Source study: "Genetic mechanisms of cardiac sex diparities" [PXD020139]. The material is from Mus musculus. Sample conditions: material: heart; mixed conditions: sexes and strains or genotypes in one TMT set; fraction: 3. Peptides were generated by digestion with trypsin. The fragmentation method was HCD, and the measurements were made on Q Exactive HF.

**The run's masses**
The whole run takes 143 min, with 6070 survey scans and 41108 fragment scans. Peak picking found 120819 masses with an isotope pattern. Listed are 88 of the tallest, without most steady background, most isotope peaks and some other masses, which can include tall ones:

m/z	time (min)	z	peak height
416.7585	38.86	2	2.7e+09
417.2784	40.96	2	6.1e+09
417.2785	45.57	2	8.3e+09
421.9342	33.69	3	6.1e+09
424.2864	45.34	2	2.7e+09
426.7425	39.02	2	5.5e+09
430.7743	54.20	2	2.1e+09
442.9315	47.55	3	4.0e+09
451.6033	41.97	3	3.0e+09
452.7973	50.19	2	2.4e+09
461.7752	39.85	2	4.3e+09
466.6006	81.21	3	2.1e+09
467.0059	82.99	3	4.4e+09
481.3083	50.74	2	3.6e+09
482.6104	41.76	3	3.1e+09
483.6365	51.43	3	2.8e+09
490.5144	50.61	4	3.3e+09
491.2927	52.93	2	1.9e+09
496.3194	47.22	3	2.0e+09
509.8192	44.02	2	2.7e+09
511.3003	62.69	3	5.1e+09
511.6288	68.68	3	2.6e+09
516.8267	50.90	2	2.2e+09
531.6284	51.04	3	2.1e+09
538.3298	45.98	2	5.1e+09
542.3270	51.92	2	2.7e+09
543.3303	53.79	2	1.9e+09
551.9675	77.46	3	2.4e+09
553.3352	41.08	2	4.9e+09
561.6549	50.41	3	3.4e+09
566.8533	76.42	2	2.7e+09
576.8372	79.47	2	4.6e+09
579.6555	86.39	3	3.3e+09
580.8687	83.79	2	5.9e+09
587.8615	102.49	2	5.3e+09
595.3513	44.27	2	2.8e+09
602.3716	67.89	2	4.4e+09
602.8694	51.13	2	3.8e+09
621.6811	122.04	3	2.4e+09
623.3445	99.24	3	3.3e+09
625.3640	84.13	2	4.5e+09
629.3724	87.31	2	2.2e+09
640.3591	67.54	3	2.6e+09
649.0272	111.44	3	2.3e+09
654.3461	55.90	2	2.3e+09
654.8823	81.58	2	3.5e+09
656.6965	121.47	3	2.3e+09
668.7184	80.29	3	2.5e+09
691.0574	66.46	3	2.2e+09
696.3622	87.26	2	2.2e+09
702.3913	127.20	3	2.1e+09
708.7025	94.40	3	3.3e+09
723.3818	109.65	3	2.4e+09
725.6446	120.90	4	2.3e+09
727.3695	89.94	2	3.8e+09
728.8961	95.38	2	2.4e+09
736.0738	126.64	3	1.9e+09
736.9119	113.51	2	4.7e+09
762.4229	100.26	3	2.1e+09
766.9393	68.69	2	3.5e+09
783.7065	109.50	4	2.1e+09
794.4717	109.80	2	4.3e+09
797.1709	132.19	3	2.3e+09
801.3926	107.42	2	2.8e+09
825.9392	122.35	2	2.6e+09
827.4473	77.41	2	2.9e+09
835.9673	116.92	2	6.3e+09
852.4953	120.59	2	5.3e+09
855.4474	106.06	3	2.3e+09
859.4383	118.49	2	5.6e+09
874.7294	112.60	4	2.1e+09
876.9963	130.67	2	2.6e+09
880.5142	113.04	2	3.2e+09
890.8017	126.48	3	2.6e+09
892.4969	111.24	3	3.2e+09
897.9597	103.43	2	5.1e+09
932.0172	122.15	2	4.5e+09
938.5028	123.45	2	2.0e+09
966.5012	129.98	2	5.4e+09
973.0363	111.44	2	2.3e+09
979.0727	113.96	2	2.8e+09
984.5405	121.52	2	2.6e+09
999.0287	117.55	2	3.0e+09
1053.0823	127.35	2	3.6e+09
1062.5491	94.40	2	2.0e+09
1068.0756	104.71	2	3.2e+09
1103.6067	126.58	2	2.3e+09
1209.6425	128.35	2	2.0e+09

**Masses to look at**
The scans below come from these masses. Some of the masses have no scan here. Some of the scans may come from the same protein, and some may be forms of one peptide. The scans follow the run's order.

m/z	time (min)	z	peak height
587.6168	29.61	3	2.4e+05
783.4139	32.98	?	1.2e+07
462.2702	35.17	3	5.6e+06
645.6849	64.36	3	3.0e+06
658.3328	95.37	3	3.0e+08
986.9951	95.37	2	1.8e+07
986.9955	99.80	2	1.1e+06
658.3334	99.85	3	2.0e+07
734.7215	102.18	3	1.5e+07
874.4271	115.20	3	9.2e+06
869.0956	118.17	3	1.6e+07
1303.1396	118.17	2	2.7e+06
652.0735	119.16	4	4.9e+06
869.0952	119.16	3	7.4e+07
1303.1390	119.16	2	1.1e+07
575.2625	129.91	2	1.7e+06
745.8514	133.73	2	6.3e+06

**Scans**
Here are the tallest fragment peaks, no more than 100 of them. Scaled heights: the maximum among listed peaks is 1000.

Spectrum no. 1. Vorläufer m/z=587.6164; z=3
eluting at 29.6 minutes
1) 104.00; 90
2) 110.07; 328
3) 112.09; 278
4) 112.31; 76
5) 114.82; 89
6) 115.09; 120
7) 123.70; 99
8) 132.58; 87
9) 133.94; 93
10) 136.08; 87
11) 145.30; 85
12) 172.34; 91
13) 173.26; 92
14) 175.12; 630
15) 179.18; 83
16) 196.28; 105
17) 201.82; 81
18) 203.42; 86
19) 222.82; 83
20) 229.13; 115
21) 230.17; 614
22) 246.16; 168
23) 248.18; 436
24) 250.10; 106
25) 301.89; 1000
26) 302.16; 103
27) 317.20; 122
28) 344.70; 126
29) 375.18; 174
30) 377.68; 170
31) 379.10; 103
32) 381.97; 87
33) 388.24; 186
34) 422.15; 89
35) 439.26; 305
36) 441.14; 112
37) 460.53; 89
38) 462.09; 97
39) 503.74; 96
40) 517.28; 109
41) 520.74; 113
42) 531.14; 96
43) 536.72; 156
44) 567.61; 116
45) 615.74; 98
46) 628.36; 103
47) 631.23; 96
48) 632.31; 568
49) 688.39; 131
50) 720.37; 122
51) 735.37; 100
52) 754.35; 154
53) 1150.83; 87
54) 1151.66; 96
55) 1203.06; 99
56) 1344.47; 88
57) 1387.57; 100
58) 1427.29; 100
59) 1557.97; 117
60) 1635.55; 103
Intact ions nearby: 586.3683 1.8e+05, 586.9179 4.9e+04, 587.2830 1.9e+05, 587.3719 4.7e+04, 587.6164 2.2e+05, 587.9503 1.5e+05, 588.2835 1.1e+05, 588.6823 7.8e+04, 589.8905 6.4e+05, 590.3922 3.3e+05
Fragment annotation: nothing assigned
Plausible peptides: not identified

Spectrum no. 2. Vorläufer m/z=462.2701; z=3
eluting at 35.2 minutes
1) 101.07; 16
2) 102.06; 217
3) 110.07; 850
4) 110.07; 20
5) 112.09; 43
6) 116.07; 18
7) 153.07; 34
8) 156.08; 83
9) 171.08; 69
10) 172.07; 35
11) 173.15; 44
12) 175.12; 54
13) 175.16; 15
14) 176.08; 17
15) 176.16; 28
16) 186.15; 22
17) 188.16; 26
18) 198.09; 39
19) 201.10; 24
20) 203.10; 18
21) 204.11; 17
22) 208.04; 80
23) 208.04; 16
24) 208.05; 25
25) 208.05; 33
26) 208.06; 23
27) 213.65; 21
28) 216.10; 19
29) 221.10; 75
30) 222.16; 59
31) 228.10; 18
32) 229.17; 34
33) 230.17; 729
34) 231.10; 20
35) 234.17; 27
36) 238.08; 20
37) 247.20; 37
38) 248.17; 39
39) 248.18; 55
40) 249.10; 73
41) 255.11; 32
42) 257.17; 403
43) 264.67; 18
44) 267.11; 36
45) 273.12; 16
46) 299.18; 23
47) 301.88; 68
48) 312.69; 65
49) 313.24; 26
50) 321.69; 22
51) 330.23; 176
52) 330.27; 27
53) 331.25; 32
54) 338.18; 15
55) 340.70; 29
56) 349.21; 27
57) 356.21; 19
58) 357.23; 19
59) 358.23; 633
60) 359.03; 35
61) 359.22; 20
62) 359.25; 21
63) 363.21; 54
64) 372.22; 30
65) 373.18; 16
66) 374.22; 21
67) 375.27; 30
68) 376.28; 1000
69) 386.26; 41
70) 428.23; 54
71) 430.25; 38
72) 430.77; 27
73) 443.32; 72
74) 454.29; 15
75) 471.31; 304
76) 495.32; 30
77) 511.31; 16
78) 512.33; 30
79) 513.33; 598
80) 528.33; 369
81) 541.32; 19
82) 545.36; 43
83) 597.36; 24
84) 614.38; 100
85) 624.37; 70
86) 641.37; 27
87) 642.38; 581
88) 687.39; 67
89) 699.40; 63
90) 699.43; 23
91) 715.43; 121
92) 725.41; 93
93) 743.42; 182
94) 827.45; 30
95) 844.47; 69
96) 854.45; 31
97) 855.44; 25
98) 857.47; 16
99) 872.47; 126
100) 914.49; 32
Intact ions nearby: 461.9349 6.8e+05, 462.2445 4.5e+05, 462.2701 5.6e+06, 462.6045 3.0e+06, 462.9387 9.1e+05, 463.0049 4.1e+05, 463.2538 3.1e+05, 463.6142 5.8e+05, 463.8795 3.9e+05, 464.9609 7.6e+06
Fragment annotation:
y1 376.28
y2 513.33
y2^2+ 257.17
y3^2+ 321.69
y4^2+ 372.22
y5 857.47
y6 914.49
b1 358.23
b2 471.31
b3 528.33
b4 642.38
b5 743.42
b6 872.47
y1-NH3 359.25
y2-H2O 495.32
y3-H2O^2+ 312.69
y4-H2O^2+ 363.21
b2-NH3 454.29
b3-NH3 511.31
b4-H2O 624.37
b5-H2O 725.41
b6-H2O 854.45
b6-NH3 855.44
a1 330.23
a2 443.32
a4 614.38
a5 715.43
a6 844.47
GN internal 172.07
NT-H2O internal 198.09
TE-CO internal 203.10
NT internal 216.10
TE internal 231.10
EH-H2O internal 249.10
GNT-H2O internal 255.11
EH internal 267.11
GNT internal 273.12
Q immonium 101.07
E immonium 102.06
H immonium 110.07
tag ion 230.17
Plausible peptides:
  (tmt)-QIGNTEHK(tmt) (prob. 99%)
Protein: Sister chromatid cohesion protein PDS5 homolog B (Pds5b, Q4VA53)

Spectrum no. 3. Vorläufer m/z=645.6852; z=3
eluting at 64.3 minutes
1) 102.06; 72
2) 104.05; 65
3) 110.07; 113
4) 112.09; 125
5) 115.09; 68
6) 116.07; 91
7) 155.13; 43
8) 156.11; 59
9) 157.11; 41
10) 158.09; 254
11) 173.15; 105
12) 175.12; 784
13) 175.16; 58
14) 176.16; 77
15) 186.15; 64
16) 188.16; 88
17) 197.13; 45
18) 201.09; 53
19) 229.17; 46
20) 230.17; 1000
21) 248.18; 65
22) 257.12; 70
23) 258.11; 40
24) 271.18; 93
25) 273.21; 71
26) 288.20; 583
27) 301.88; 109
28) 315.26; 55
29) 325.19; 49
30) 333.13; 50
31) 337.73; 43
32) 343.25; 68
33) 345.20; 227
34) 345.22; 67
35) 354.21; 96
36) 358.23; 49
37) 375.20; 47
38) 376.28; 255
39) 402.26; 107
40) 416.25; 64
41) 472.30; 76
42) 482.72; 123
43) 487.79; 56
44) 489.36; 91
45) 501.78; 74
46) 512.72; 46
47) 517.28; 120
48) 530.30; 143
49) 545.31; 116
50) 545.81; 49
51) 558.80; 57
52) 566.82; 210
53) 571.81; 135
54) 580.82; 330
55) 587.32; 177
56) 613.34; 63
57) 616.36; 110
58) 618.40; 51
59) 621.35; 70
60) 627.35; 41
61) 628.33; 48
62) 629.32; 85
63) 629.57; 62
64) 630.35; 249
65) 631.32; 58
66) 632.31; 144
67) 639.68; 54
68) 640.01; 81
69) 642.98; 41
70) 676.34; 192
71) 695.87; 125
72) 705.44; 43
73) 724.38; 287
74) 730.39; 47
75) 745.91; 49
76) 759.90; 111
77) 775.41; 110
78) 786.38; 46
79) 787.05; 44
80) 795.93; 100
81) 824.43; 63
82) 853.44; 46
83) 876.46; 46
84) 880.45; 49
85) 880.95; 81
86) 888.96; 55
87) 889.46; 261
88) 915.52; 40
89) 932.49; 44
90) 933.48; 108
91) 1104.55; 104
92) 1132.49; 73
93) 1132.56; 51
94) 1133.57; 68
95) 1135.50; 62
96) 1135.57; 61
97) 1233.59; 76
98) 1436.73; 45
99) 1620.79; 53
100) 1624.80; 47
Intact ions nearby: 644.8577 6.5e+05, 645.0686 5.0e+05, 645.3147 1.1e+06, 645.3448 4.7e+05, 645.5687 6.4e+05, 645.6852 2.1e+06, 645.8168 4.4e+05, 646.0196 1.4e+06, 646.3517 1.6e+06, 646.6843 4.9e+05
Fragment annotation:
y1 175.12
y2 288.20
y5 545.31
y6 676.34
y7 775.41
y8 876.46
y9 933.48
y11 1104.55
y12 1233.59
y13^2+ 795.93
b1 345.20
b3^2+ 416.25
b5^2+ 501.78
b6^2+ 530.30
b7^2+ 580.82
b8^2+ 630.35
b9^2+ 695.87
b10^2+ 724.38
b11^2+ 759.90
b12^2+ 824.43
y1-H2O 157.11
y1-NH3 158.09
y2-NH3 271.18
b7-H2O^2+ 571.81
b8-H2O^2+ 621.35
parent-H2O^3+ 639.68
parent-NH3^3+ 640.01
AE internal 201.09
GAE internal 258.11
E immonium 102.06
M immonium 104.05
R-NH3 immonium 112.09
tag ion 230.17
Plausible peptides:
  (tmt)-DK(tmt)EGNGTVMGAELR (prob. 90%)
  (tmt)-DK(tmt)EGNGTVMGAEIR (prob. 5%)
Leucine and isoleucine cannot be told apart here.
Protein: Myosin light chain 3 (Myl3, P09542) (or a close relative)

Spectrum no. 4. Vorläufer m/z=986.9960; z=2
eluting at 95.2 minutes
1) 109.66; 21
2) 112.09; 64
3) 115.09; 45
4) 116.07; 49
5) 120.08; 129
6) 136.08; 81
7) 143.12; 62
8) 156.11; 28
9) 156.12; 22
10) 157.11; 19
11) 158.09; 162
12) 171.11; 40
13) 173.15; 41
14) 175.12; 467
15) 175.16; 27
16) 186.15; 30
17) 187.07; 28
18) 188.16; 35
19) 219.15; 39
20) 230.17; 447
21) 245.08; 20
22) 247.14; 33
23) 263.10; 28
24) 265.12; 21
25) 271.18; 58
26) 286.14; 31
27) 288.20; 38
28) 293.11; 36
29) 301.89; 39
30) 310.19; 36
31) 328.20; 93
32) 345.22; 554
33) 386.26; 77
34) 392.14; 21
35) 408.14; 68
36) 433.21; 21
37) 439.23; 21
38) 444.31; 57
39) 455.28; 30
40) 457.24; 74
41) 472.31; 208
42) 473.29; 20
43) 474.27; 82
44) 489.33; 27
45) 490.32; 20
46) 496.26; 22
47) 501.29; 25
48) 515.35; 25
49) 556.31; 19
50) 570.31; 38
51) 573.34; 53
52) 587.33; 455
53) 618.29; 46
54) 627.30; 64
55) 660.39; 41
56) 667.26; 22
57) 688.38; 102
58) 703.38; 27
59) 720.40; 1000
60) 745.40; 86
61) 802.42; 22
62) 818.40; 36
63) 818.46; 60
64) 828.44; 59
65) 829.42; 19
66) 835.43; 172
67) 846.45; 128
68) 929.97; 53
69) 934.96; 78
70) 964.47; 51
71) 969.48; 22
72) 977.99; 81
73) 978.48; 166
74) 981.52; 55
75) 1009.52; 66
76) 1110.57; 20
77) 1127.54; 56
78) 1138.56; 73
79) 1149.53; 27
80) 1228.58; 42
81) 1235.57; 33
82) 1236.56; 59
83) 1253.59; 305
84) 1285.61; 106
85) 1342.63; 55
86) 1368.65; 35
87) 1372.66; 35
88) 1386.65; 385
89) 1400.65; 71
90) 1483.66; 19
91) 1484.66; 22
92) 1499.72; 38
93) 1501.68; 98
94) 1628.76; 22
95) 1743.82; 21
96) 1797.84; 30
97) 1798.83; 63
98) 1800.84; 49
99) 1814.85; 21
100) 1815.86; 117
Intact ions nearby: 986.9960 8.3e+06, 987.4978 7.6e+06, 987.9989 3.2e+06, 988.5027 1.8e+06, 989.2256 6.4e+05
Fragment annotation:
y1 175.12
y2 288.20
y3 345.22
y4 474.27
y5 573.34
y6 720.40
y7 835.43
y8 964.47
y9 1127.54
y10 1228.58
y11 1285.61
y12 1386.65
y13 1501.68
y14^2+ 929.97
b2 472.31
b3 587.33
b4 688.38
b5 745.40
b6 846.45
b7 1009.52
b8 1138.56
b9 1253.59
b9^2+ 627.30
b10 1400.65
b11 1499.72
b12 1628.76
y1-H2O 157.11
y1-NH3 158.09
y2-NH3 271.18
y3-NH3 328.20
y4-NH3 457.24
y5-NH3 556.31
y6-NH3 703.38
y7-NH3 818.40
y12-H2O 1368.65
y13-H2O 1483.66
y13-NH3 1484.66
b2-NH3 455.28
b3-NH3 570.31
b6-H2O 828.44
b6-NH3 829.42
b7-H2O^2+ 496.26
b9-H2O 1235.57
b9-NH3 1236.56
b9-H2O^2+ 618.29
a2 444.31
a4 660.39
a6 818.46
a7 981.52
a8 1110.57
a10 1372.66
parent-H2O^2+ 977.99
parent-NH3^2+ 978.48
GL-CO internal 143.12
GL internal 171.11
EG internal 187.07
FV-CO internal 219.15
ED internal 245.08
FV internal 247.14
DF internal 263.10
TY internal 265.12
VEG internal 286.14
YE internal 293.11
EDF internal 392.14
YED internal 408.14
FVEG internal 433.21
K(tmt)D internal 473.29
R-NH3 immonium 112.09
F immonium 120.08
Y immonium 136.08
tag ion 230.17
Plausible peptides:
  NK(tmt)DTGTYEDFVEGLR (prob. 99%)
Protein: Myosin light chain 3 (Myl3, P09542)

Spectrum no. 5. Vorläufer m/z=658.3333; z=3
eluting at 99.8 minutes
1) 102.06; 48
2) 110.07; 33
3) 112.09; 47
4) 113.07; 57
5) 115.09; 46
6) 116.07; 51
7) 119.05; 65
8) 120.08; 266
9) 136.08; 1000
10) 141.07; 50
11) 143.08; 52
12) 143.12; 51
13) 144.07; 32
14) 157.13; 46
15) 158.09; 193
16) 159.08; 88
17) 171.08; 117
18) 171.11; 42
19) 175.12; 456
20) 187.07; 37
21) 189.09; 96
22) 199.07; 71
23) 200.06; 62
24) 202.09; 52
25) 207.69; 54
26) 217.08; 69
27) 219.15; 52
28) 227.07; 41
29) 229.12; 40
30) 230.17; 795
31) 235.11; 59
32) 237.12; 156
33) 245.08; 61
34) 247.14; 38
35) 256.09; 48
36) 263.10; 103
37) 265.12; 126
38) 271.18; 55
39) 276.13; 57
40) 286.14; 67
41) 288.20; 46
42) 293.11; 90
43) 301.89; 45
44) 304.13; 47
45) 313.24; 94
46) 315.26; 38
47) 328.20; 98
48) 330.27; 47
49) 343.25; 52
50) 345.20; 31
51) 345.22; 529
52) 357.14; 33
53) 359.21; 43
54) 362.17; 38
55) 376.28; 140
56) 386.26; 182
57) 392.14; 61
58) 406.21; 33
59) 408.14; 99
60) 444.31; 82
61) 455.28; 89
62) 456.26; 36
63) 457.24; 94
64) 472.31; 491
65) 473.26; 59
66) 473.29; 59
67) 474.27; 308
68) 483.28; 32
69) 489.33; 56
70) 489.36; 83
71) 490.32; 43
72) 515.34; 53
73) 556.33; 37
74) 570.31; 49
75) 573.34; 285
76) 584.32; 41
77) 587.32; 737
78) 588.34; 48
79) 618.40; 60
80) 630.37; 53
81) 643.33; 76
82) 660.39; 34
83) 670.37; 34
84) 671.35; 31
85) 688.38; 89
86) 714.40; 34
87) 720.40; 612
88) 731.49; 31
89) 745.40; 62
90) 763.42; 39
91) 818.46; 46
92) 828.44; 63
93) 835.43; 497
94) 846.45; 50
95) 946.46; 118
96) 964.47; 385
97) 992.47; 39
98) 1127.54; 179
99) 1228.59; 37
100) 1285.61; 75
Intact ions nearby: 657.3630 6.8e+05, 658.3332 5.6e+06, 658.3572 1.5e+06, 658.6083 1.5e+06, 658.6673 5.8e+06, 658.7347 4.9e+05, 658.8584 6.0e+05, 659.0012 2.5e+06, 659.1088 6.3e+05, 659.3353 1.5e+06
Same neutral mass as scan 4, at another charge, but 5 min later. Shared peaks include scan 4's y4, y5, y6, y7, y8, y9, y10 and y11.
Fragment annotation:
y1 175.12
y2 288.20
y3 345.22
y4 474.27
y5 573.34
y6 720.40
y7 835.43
y8 964.47
y9 1127.54
y10 1228.59
y11 1285.61
b2 472.31
b4 688.38
b5 745.40
b6 846.45
y1-NH3 158.09
y2-NH3 271.18
y3-NH3 328.20
y4-H2O 456.26
y4-NH3 457.24
y8-H2O 946.46
b2-NH3 455.28
b3-NH3 570.31
b4-H2O 670.37
b4-NH3 671.35
b6-H2O 828.44
a2 444.31
a4 660.39
a6 818.46
TG-H2O internal 141.07
GL-CO internal 143.12
TG internal 159.08
GL internal 171.11
EG internal 187.07
DT-CO internal 189.09
DT-H2O internal 199.07
DT internal 217.08
FV-CO internal 219.15
ED-H2O internal 227.07
VE internal 229.12
DF-CO internal 235.11
TY-CO internal 237.12
ED internal 245.08
FV internal 247.14
DF internal 263.10
TY internal 265.12
VEG internal 286.14
YE internal 293.11
DFV internal 362.17
EDF internal 392.14
YED internal 408.14
K(tmt)D internal 473.29
E immonium 102.06
R-NH3 immonium 112.09
F immonium 120.08
Y immonium 136.08
tag ion 230.17
Plausible peptides:
  NK(tmt)DTGTYEDFVEGLR (prob. 99%)
Protein: Myosin light chain 3 (Myl3, P09542)

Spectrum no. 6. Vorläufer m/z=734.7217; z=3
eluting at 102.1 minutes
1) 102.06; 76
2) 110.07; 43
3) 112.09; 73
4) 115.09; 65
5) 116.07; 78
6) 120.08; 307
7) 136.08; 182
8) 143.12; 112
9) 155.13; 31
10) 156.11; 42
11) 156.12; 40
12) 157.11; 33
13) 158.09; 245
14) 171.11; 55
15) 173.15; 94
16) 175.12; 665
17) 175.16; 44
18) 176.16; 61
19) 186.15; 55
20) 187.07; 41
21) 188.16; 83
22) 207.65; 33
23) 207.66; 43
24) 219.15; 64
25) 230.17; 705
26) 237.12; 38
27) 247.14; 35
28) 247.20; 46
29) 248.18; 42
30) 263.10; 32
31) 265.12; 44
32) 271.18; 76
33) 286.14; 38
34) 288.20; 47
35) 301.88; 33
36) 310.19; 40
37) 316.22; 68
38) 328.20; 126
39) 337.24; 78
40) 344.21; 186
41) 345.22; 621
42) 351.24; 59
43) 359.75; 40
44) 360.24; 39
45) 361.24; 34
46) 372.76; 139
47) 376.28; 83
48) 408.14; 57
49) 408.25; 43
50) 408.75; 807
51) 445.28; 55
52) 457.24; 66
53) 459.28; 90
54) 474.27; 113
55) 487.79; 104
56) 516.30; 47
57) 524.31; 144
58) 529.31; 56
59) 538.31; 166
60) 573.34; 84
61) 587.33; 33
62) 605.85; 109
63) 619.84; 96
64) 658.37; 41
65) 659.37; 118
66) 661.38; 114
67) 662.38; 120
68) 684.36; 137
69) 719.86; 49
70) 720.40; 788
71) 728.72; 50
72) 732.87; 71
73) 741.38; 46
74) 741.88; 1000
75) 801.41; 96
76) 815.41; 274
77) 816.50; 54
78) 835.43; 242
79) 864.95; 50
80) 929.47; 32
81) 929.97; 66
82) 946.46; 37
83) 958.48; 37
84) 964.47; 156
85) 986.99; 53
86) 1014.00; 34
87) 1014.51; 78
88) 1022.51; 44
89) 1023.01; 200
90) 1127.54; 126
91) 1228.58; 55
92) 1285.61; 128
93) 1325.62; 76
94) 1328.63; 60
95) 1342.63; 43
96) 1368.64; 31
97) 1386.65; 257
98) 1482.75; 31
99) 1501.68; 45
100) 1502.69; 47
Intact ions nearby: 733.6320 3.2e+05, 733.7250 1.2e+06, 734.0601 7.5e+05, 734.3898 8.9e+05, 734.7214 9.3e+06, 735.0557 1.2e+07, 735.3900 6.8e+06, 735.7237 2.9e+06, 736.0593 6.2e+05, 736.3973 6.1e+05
Against scan 5, this peptide measures about 229.17 Da heavier. Recurring here: that scan's y4, y5, y6, y7, y8, y9, y10 and y11.
Fragment annotation:
y1 175.12
y2 288.20
y3 345.22
y4 474.27
y5 573.34
y6 720.40
y7 835.43
y8 964.47
y9 1127.54
y10 1228.58
y11 1285.61
y12 1386.65
y13 1501.68
y14^2+ 929.97
b1 344.21
b2^2+ 351.24
b3 816.50
b3^2+ 408.75
b4^2+ 459.28
b5^2+ 487.79
b6^2+ 538.31
b7^2+ 619.84
b8^2+ 684.36
b9 1482.75
b9^2+ 741.88
b10^2+ 815.41
b11^2+ 864.95
b12^2+ 929.47
y1-H2O 157.11
y1-NH3 158.09
y2-NH3 271.18
y3-NH3 328.20
y4-NH3 457.24
y8-H2O 946.46
y12-H2O 1368.64
b6-H2O^2+ 529.31
b9-H2O^2+ 732.87
a1 316.22
parent-H2O^3+ 728.72
GL-CO internal 143.12
GL internal 171.11
EG internal 187.07
FV-CO internal 219.15
TY-CO internal 237.12
FV internal 247.14
DF internal 263.10
TY internal 265.12
VEG internal 286.14
YED internal 408.14
E immonium 102.06
R-NH3 immonium 112.09
F immonium 120.08
Y immonium 136.08
tag ion 230.17
y13 M+1 1502.69
Plausible peptides:
  (tmt)-NK(tmt)DTGTYEDFVEGLR (prob. 99%)
Protein: Myosin light chain 3 (Myl3, P09542)

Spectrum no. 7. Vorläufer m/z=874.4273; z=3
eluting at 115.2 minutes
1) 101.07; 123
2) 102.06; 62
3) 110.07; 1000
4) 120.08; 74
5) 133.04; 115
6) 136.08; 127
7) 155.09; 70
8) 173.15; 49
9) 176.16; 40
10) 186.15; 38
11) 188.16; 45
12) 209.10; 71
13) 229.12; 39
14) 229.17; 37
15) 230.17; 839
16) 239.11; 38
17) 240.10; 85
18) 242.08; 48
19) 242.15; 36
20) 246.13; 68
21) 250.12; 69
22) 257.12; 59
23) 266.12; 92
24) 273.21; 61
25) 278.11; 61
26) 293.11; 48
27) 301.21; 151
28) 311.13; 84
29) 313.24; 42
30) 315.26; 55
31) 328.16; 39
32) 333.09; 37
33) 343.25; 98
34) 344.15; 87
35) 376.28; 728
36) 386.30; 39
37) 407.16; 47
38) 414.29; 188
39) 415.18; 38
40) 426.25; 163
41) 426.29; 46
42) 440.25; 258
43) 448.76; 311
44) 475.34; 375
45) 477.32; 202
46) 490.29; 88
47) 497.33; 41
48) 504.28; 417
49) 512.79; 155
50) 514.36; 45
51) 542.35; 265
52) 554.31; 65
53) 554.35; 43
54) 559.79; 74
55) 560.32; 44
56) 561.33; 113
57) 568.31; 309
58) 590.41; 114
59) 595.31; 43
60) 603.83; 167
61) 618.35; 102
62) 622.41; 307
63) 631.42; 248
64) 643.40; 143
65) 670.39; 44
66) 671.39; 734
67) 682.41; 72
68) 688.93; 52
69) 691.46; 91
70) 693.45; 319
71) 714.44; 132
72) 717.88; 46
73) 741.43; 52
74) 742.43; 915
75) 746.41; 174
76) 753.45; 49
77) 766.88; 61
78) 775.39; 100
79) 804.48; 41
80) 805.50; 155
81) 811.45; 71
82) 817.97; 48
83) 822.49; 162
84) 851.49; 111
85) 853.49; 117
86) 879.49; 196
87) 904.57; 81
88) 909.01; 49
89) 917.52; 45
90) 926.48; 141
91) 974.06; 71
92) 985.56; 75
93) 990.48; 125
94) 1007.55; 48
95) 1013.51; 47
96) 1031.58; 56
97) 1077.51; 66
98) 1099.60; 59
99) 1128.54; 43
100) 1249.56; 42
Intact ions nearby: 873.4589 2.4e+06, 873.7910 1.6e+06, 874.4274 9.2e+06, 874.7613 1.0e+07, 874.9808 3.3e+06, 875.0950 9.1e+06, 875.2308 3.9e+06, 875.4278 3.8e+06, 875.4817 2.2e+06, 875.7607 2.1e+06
Fragment annotation:
y1 376.28
y2 475.34
y3 622.41
y4 693.45
y5 822.49
y6 985.56
y7 1099.60
b1 343.25
b2 490.29
b3 561.33
b4 618.35
b5 746.41
b7 990.48
b8 1077.51
b10 1249.56
y5-H2O 804.48
b2-CH4SO 426.29
b3-CH4SO 497.33
b4-CH4SO 554.35
b5-CH4SO 682.41
b6-CH4SO 811.45
b7-CH4SO 926.48
b8-CH4SO 1013.51
b9-CH4SO 1128.54
a1 315.26
AGQ internal 257.12
N(deam)GC(cam) internal 333.09
NYE internal 407.16
Q immonium 101.07
E immonium 102.06
F immonium 120.08
C(cam) immonium 133.04
Y immonium 136.08
tag ion 230.17
Plausible peptides:
  (tmt)-LM(ox)AGQEDSN(deam)GC(cam)INYEAFVK(tmt) (prob. 95%)
Protein: Myosin light chain 3 (Myl3, P09542)

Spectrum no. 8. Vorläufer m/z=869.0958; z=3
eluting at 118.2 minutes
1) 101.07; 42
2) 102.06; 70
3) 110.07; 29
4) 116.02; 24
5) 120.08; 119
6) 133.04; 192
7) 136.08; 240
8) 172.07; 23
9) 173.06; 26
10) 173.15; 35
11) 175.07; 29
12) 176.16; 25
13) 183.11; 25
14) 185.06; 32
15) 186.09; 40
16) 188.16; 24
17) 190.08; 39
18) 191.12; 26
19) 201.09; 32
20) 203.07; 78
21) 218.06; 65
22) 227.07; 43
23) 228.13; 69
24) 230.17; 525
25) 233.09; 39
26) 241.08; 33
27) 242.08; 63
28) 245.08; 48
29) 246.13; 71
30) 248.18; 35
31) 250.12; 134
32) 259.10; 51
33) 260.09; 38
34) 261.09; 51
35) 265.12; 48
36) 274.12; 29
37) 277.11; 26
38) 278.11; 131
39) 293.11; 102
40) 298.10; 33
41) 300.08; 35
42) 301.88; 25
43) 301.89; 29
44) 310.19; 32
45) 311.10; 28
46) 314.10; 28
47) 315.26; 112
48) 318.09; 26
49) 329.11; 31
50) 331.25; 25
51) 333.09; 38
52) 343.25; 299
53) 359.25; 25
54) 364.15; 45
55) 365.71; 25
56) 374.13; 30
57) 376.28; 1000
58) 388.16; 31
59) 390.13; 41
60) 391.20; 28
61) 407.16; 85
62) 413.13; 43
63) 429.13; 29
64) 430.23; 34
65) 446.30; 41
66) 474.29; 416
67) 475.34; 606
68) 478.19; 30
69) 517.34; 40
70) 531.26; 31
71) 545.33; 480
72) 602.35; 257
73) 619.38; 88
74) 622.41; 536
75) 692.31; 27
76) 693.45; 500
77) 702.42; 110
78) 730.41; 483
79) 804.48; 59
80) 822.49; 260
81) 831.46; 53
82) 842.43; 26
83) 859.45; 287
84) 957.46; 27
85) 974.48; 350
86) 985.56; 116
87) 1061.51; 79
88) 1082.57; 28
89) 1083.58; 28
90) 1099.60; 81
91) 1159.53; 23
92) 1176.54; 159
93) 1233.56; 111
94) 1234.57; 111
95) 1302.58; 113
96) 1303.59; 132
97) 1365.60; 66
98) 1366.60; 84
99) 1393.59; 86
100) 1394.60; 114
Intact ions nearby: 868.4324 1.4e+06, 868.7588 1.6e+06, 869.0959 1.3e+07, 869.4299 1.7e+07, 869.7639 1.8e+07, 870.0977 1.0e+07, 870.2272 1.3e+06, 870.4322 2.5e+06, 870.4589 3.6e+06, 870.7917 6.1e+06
Compared with scan 7, the neutral mass is about 15.99 Da lighter. The peaks in common include scan 7's b1, y1, y2, y3, y4, y5, y6 and y7. Shifted by that mass: that scan's b2 to 474.29, b3 to 545.33, b4 to 602.35, b5 to 730.41, b7 to 974.48.
Fragment annotation:
y1 376.28
y2 475.34
y3 622.41
y4 693.45
y5 822.49
y6 985.56
y7 1099.60
b1 343.25
b2 474.29
b3 545.33
b4 602.35
b5 730.41
b6 859.45
b7 974.48
b8 1061.51
b9 1176.54
b10 1233.56
b11 1393.59
y1-NH3 359.25
y5-H2O 804.48
y7-NH3 1082.57
b6-NH3 842.43
b7-NH3 957.46
a1 315.26
a2 446.30
a3 517.34
a5 702.42
a6 831.46
a11 1365.60
N(deam)G internal 173.06
DS-CO internal 175.07
DS-H2O internal 185.06
GQ internal 186.09
EA internal 201.09
DS internal 203.07
GC(cam) internal 218.06
ED-H2O internal 227.07
IN internal 228.13
SN(deam)G-H2O internal 242.08
ED internal 245.08
C(cam)I-CO internal 246.13
NY-CO internal 250.12
SN(deam)G internal 260.09
YE-CO internal 265.12
C(cam)I internal 274.12
NY internal 278.11
YE internal 293.11
DSN(deam)-H2O internal 300.08
DSN(deam) internal 318.09
N(deam)GC(cam) internal 333.09
YEA internal 364.15
C(cam)IN internal 388.16
INY internal 391.20
NYE internal 407.16
NYEA internal 478.19
Q immonium 101.07
E immonium 102.06
F immonium 120.08
C(cam) immonium 133.04
Y immonium 136.08
tag ion 230.17
y7-NH3 M+1 1083.58
b10 M+1 1234.57
a11 M+1 1366.60
b11 M+1 1394.60
Plausible peptides:
  (tmt)-LMAGQEDSN(deam)GC(cam)INYEAFVK(tmt) (prob. 99%)
Protein: Myosin light chain 3 (Myl3, P09542)

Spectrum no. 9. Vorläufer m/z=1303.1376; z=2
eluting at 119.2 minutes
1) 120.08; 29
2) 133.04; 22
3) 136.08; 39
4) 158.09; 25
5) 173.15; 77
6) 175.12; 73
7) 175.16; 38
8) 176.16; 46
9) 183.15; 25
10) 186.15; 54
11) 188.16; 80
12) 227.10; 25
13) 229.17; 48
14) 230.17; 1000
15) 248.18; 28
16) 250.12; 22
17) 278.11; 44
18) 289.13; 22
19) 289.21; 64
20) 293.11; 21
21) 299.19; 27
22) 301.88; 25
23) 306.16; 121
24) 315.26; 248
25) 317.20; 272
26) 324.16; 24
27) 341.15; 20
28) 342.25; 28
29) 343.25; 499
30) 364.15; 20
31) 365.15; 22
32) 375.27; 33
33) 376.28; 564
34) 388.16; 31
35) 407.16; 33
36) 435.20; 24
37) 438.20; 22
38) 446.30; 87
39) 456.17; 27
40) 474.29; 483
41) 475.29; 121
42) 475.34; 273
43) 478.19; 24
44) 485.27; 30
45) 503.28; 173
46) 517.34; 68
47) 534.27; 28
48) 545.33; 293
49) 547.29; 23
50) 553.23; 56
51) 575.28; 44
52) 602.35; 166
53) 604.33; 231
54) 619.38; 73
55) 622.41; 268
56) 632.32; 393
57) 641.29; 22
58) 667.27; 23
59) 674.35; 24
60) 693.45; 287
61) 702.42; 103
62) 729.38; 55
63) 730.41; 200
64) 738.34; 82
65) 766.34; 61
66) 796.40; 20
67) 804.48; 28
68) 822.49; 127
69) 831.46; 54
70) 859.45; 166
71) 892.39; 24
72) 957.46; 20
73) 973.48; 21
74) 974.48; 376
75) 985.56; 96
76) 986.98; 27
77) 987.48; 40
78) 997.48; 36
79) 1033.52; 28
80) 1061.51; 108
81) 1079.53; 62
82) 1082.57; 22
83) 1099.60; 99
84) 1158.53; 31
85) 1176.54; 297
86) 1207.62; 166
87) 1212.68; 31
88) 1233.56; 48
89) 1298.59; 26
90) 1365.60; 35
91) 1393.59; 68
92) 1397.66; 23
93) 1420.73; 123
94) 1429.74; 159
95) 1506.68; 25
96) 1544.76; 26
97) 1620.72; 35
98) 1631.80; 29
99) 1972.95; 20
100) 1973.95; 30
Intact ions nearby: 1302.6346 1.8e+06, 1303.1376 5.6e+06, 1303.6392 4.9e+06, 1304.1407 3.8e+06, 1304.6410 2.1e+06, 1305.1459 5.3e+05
The same neutral mass as scan 8, in a different charge state. Recurring here: scan 8's b11, y1, y2, y3, y4, y5, y6 and y7.
Fragment annotation:
y1 376.28
y2 475.34
y3 622.41
y4 693.45
y5 822.49
y6 985.56
y7 1099.60
y8 1212.68
y10 1429.74
y11 1544.76
y12 1631.80
b1 343.25
b2 474.29
b3 545.33
b4 602.35
b5 730.41
b6 859.45
b7 974.48
b8 1061.51
b9 1176.54
b10 1233.56
b11 1393.59
b12 1506.68
b13 1620.72
y5-H2O 804.48
y7-NH3 1082.57
b7-NH3 957.46
b9-H2O 1158.53
a1 315.26
a2 446.30
a3 517.34
a5 702.42
a6 831.46
a8 1033.52
a11 1365.60
NY-CO internal 250.12
NY internal 278.11
YE internal 293.11
YEA internal 364.15
C(cam)IN internal 388.16
NYE internal 407.16
NYEA internal 478.19
F immonium 120.08
C(cam) immonium 133.04
Y immonium 136.08
tag ion 230.17
Plausible peptides:
  (tmt)-LMAGQEDSN(deam)GC(cam)INYEAFVK(tmt) (prob. 99%)
Protein: Myosin light chain 3 (Myl3, P09542)

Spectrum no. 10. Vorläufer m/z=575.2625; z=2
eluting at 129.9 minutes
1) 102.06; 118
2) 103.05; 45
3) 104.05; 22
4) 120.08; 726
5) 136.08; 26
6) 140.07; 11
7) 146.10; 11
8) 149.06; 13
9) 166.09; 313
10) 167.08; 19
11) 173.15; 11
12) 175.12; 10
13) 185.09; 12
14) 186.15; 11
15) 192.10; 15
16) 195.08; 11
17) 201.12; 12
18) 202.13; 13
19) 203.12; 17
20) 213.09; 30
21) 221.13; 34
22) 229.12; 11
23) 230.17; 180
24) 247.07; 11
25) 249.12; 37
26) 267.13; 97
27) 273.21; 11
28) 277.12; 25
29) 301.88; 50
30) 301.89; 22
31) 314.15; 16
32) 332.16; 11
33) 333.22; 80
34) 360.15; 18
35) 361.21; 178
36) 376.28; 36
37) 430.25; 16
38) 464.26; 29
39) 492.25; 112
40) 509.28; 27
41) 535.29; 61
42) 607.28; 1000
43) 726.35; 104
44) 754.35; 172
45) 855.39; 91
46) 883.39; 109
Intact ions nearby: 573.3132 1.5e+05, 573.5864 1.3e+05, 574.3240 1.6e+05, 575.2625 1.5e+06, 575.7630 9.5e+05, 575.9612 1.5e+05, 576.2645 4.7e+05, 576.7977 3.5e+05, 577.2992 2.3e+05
Fragment annotation:
y1 166.09
y2 267.13
b1 361.21
b2 492.25
b3 607.28
b4 754.35
b5 883.39
y2-H2O 249.12
a1 333.22
a2 464.26
a4 726.35
a5 855.39
MD internal 247.07
FE internal 277.12
E immonium 102.06
M immonium 104.05
F immonium 120.08
tag ion 230.17
Plausible peptides:
  (tmt)-MMDFETF (prob. 99%)
Protein: Myosin light chain 3 (Myl3, P09542)

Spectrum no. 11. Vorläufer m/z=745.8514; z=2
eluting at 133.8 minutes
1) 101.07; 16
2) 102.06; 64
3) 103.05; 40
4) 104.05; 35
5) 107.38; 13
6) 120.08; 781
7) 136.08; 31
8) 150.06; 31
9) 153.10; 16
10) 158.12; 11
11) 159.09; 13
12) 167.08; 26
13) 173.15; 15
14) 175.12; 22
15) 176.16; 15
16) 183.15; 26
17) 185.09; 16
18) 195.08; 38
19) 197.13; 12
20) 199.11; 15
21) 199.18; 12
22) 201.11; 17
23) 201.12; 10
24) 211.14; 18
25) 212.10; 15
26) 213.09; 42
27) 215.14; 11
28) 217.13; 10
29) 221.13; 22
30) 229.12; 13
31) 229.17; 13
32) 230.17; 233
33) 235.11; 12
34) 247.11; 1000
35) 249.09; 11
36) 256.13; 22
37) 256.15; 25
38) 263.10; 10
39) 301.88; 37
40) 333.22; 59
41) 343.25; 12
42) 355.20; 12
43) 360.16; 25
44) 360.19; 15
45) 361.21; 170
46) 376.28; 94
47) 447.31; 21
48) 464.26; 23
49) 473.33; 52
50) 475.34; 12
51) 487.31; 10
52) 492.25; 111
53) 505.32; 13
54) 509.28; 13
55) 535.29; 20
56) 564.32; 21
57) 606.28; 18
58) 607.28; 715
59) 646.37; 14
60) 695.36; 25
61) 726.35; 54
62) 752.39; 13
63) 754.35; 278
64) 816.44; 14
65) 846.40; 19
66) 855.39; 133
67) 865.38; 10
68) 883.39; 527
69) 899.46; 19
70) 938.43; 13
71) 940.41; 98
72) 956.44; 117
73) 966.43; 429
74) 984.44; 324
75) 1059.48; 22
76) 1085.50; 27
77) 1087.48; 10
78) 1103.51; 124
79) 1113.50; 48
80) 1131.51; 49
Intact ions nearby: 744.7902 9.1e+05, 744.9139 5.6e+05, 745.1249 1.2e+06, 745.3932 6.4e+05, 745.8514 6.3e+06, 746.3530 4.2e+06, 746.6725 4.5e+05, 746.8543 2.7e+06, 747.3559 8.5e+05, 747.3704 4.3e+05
Compared with scan 10, this peptide measures about 341.18 Da heavier. Shared peaks include scan 10's b1, b2, b3, b4 and b5.
Fragment annotation:
y1 150.06
y2 247.11
y3 360.19
b1 361.21
b2 492.25
b3 607.28
b4 754.35
b5 883.39
b6 984.44
b7 1131.51
b5-H2O 865.38
b6-H2O 966.43
b7-H2O 1113.50
a1 333.22
a2 464.26
a4 726.35
a5 855.39
a6 956.44
a7 1103.51
LP-CO internal 183.15
LP internal 211.14
DF-CO internal 235.11
DF internal 263.10
E immonium 102.06
M immonium 104.05
F immonium 120.08
tag ion 230.17
Plausible peptides:
  (tmt)-MMDFETFLPM (prob. 99%)
Protein: Myosin light chain 3 (Myl3, P09542)

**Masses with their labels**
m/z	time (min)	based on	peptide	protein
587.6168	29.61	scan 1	unknown	-
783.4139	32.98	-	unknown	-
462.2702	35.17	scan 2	(tmt)-QIGNTEHK(tmt)	Pds5b
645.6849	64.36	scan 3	(tmt)-DK(tmt)EGNGTVMGAELR	Myl3 (or a close relative)
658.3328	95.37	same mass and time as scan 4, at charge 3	NK(tmt)DTGTYEDFVEGLR	Myl3
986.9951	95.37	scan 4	NK(tmt)DTGTYEDFVEGLR	Myl3
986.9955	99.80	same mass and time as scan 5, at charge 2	NK(tmt)DTGTYEDFVEGLR	Myl3
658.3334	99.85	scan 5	NK(tmt)DTGTYEDFVEGLR	Myl3
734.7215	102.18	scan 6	(tmt)-NK(tmt)DTGTYEDFVEGLR	Myl3
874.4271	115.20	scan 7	(tmt)-LM(ox)AGQEDSN(deam)GC(cam)INYEAFVK(tmt)	Myl3
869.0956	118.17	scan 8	(tmt)-LMAGQEDSN(deam)GC(cam)INYEAFVK(tmt)	Myl3
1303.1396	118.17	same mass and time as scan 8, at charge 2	(tmt)-LMAGQEDSN(deam)GC(cam)INYEAFVK(tmt)	Myl3
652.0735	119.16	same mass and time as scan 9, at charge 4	(tmt)-LMAGQEDSN(deam)GC(cam)INYEAFVK(tmt)	Myl3
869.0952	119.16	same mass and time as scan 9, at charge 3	(tmt)-LMAGQEDSN(deam)GC(cam)INYEAFVK(tmt)	Myl3
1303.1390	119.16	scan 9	(tmt)-LMAGQEDSN(deam)GC(cam)INYEAFVK(tmt)	Myl3
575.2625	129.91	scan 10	(tmt)-MMDFETF	Myl3
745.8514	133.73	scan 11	(tmt)-MMDFETFLPM	Myl3

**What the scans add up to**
- Scans 3, 4, 5, 6, 7, 8, 9, 10 and 11: 5 peptides of Myosin light chain 3 (Myl3, P09542). These scans cover residues 117-126, 133-147, 150-163 and 181-199 of its 204 residues. 1 of the peptides could also come from a close relative.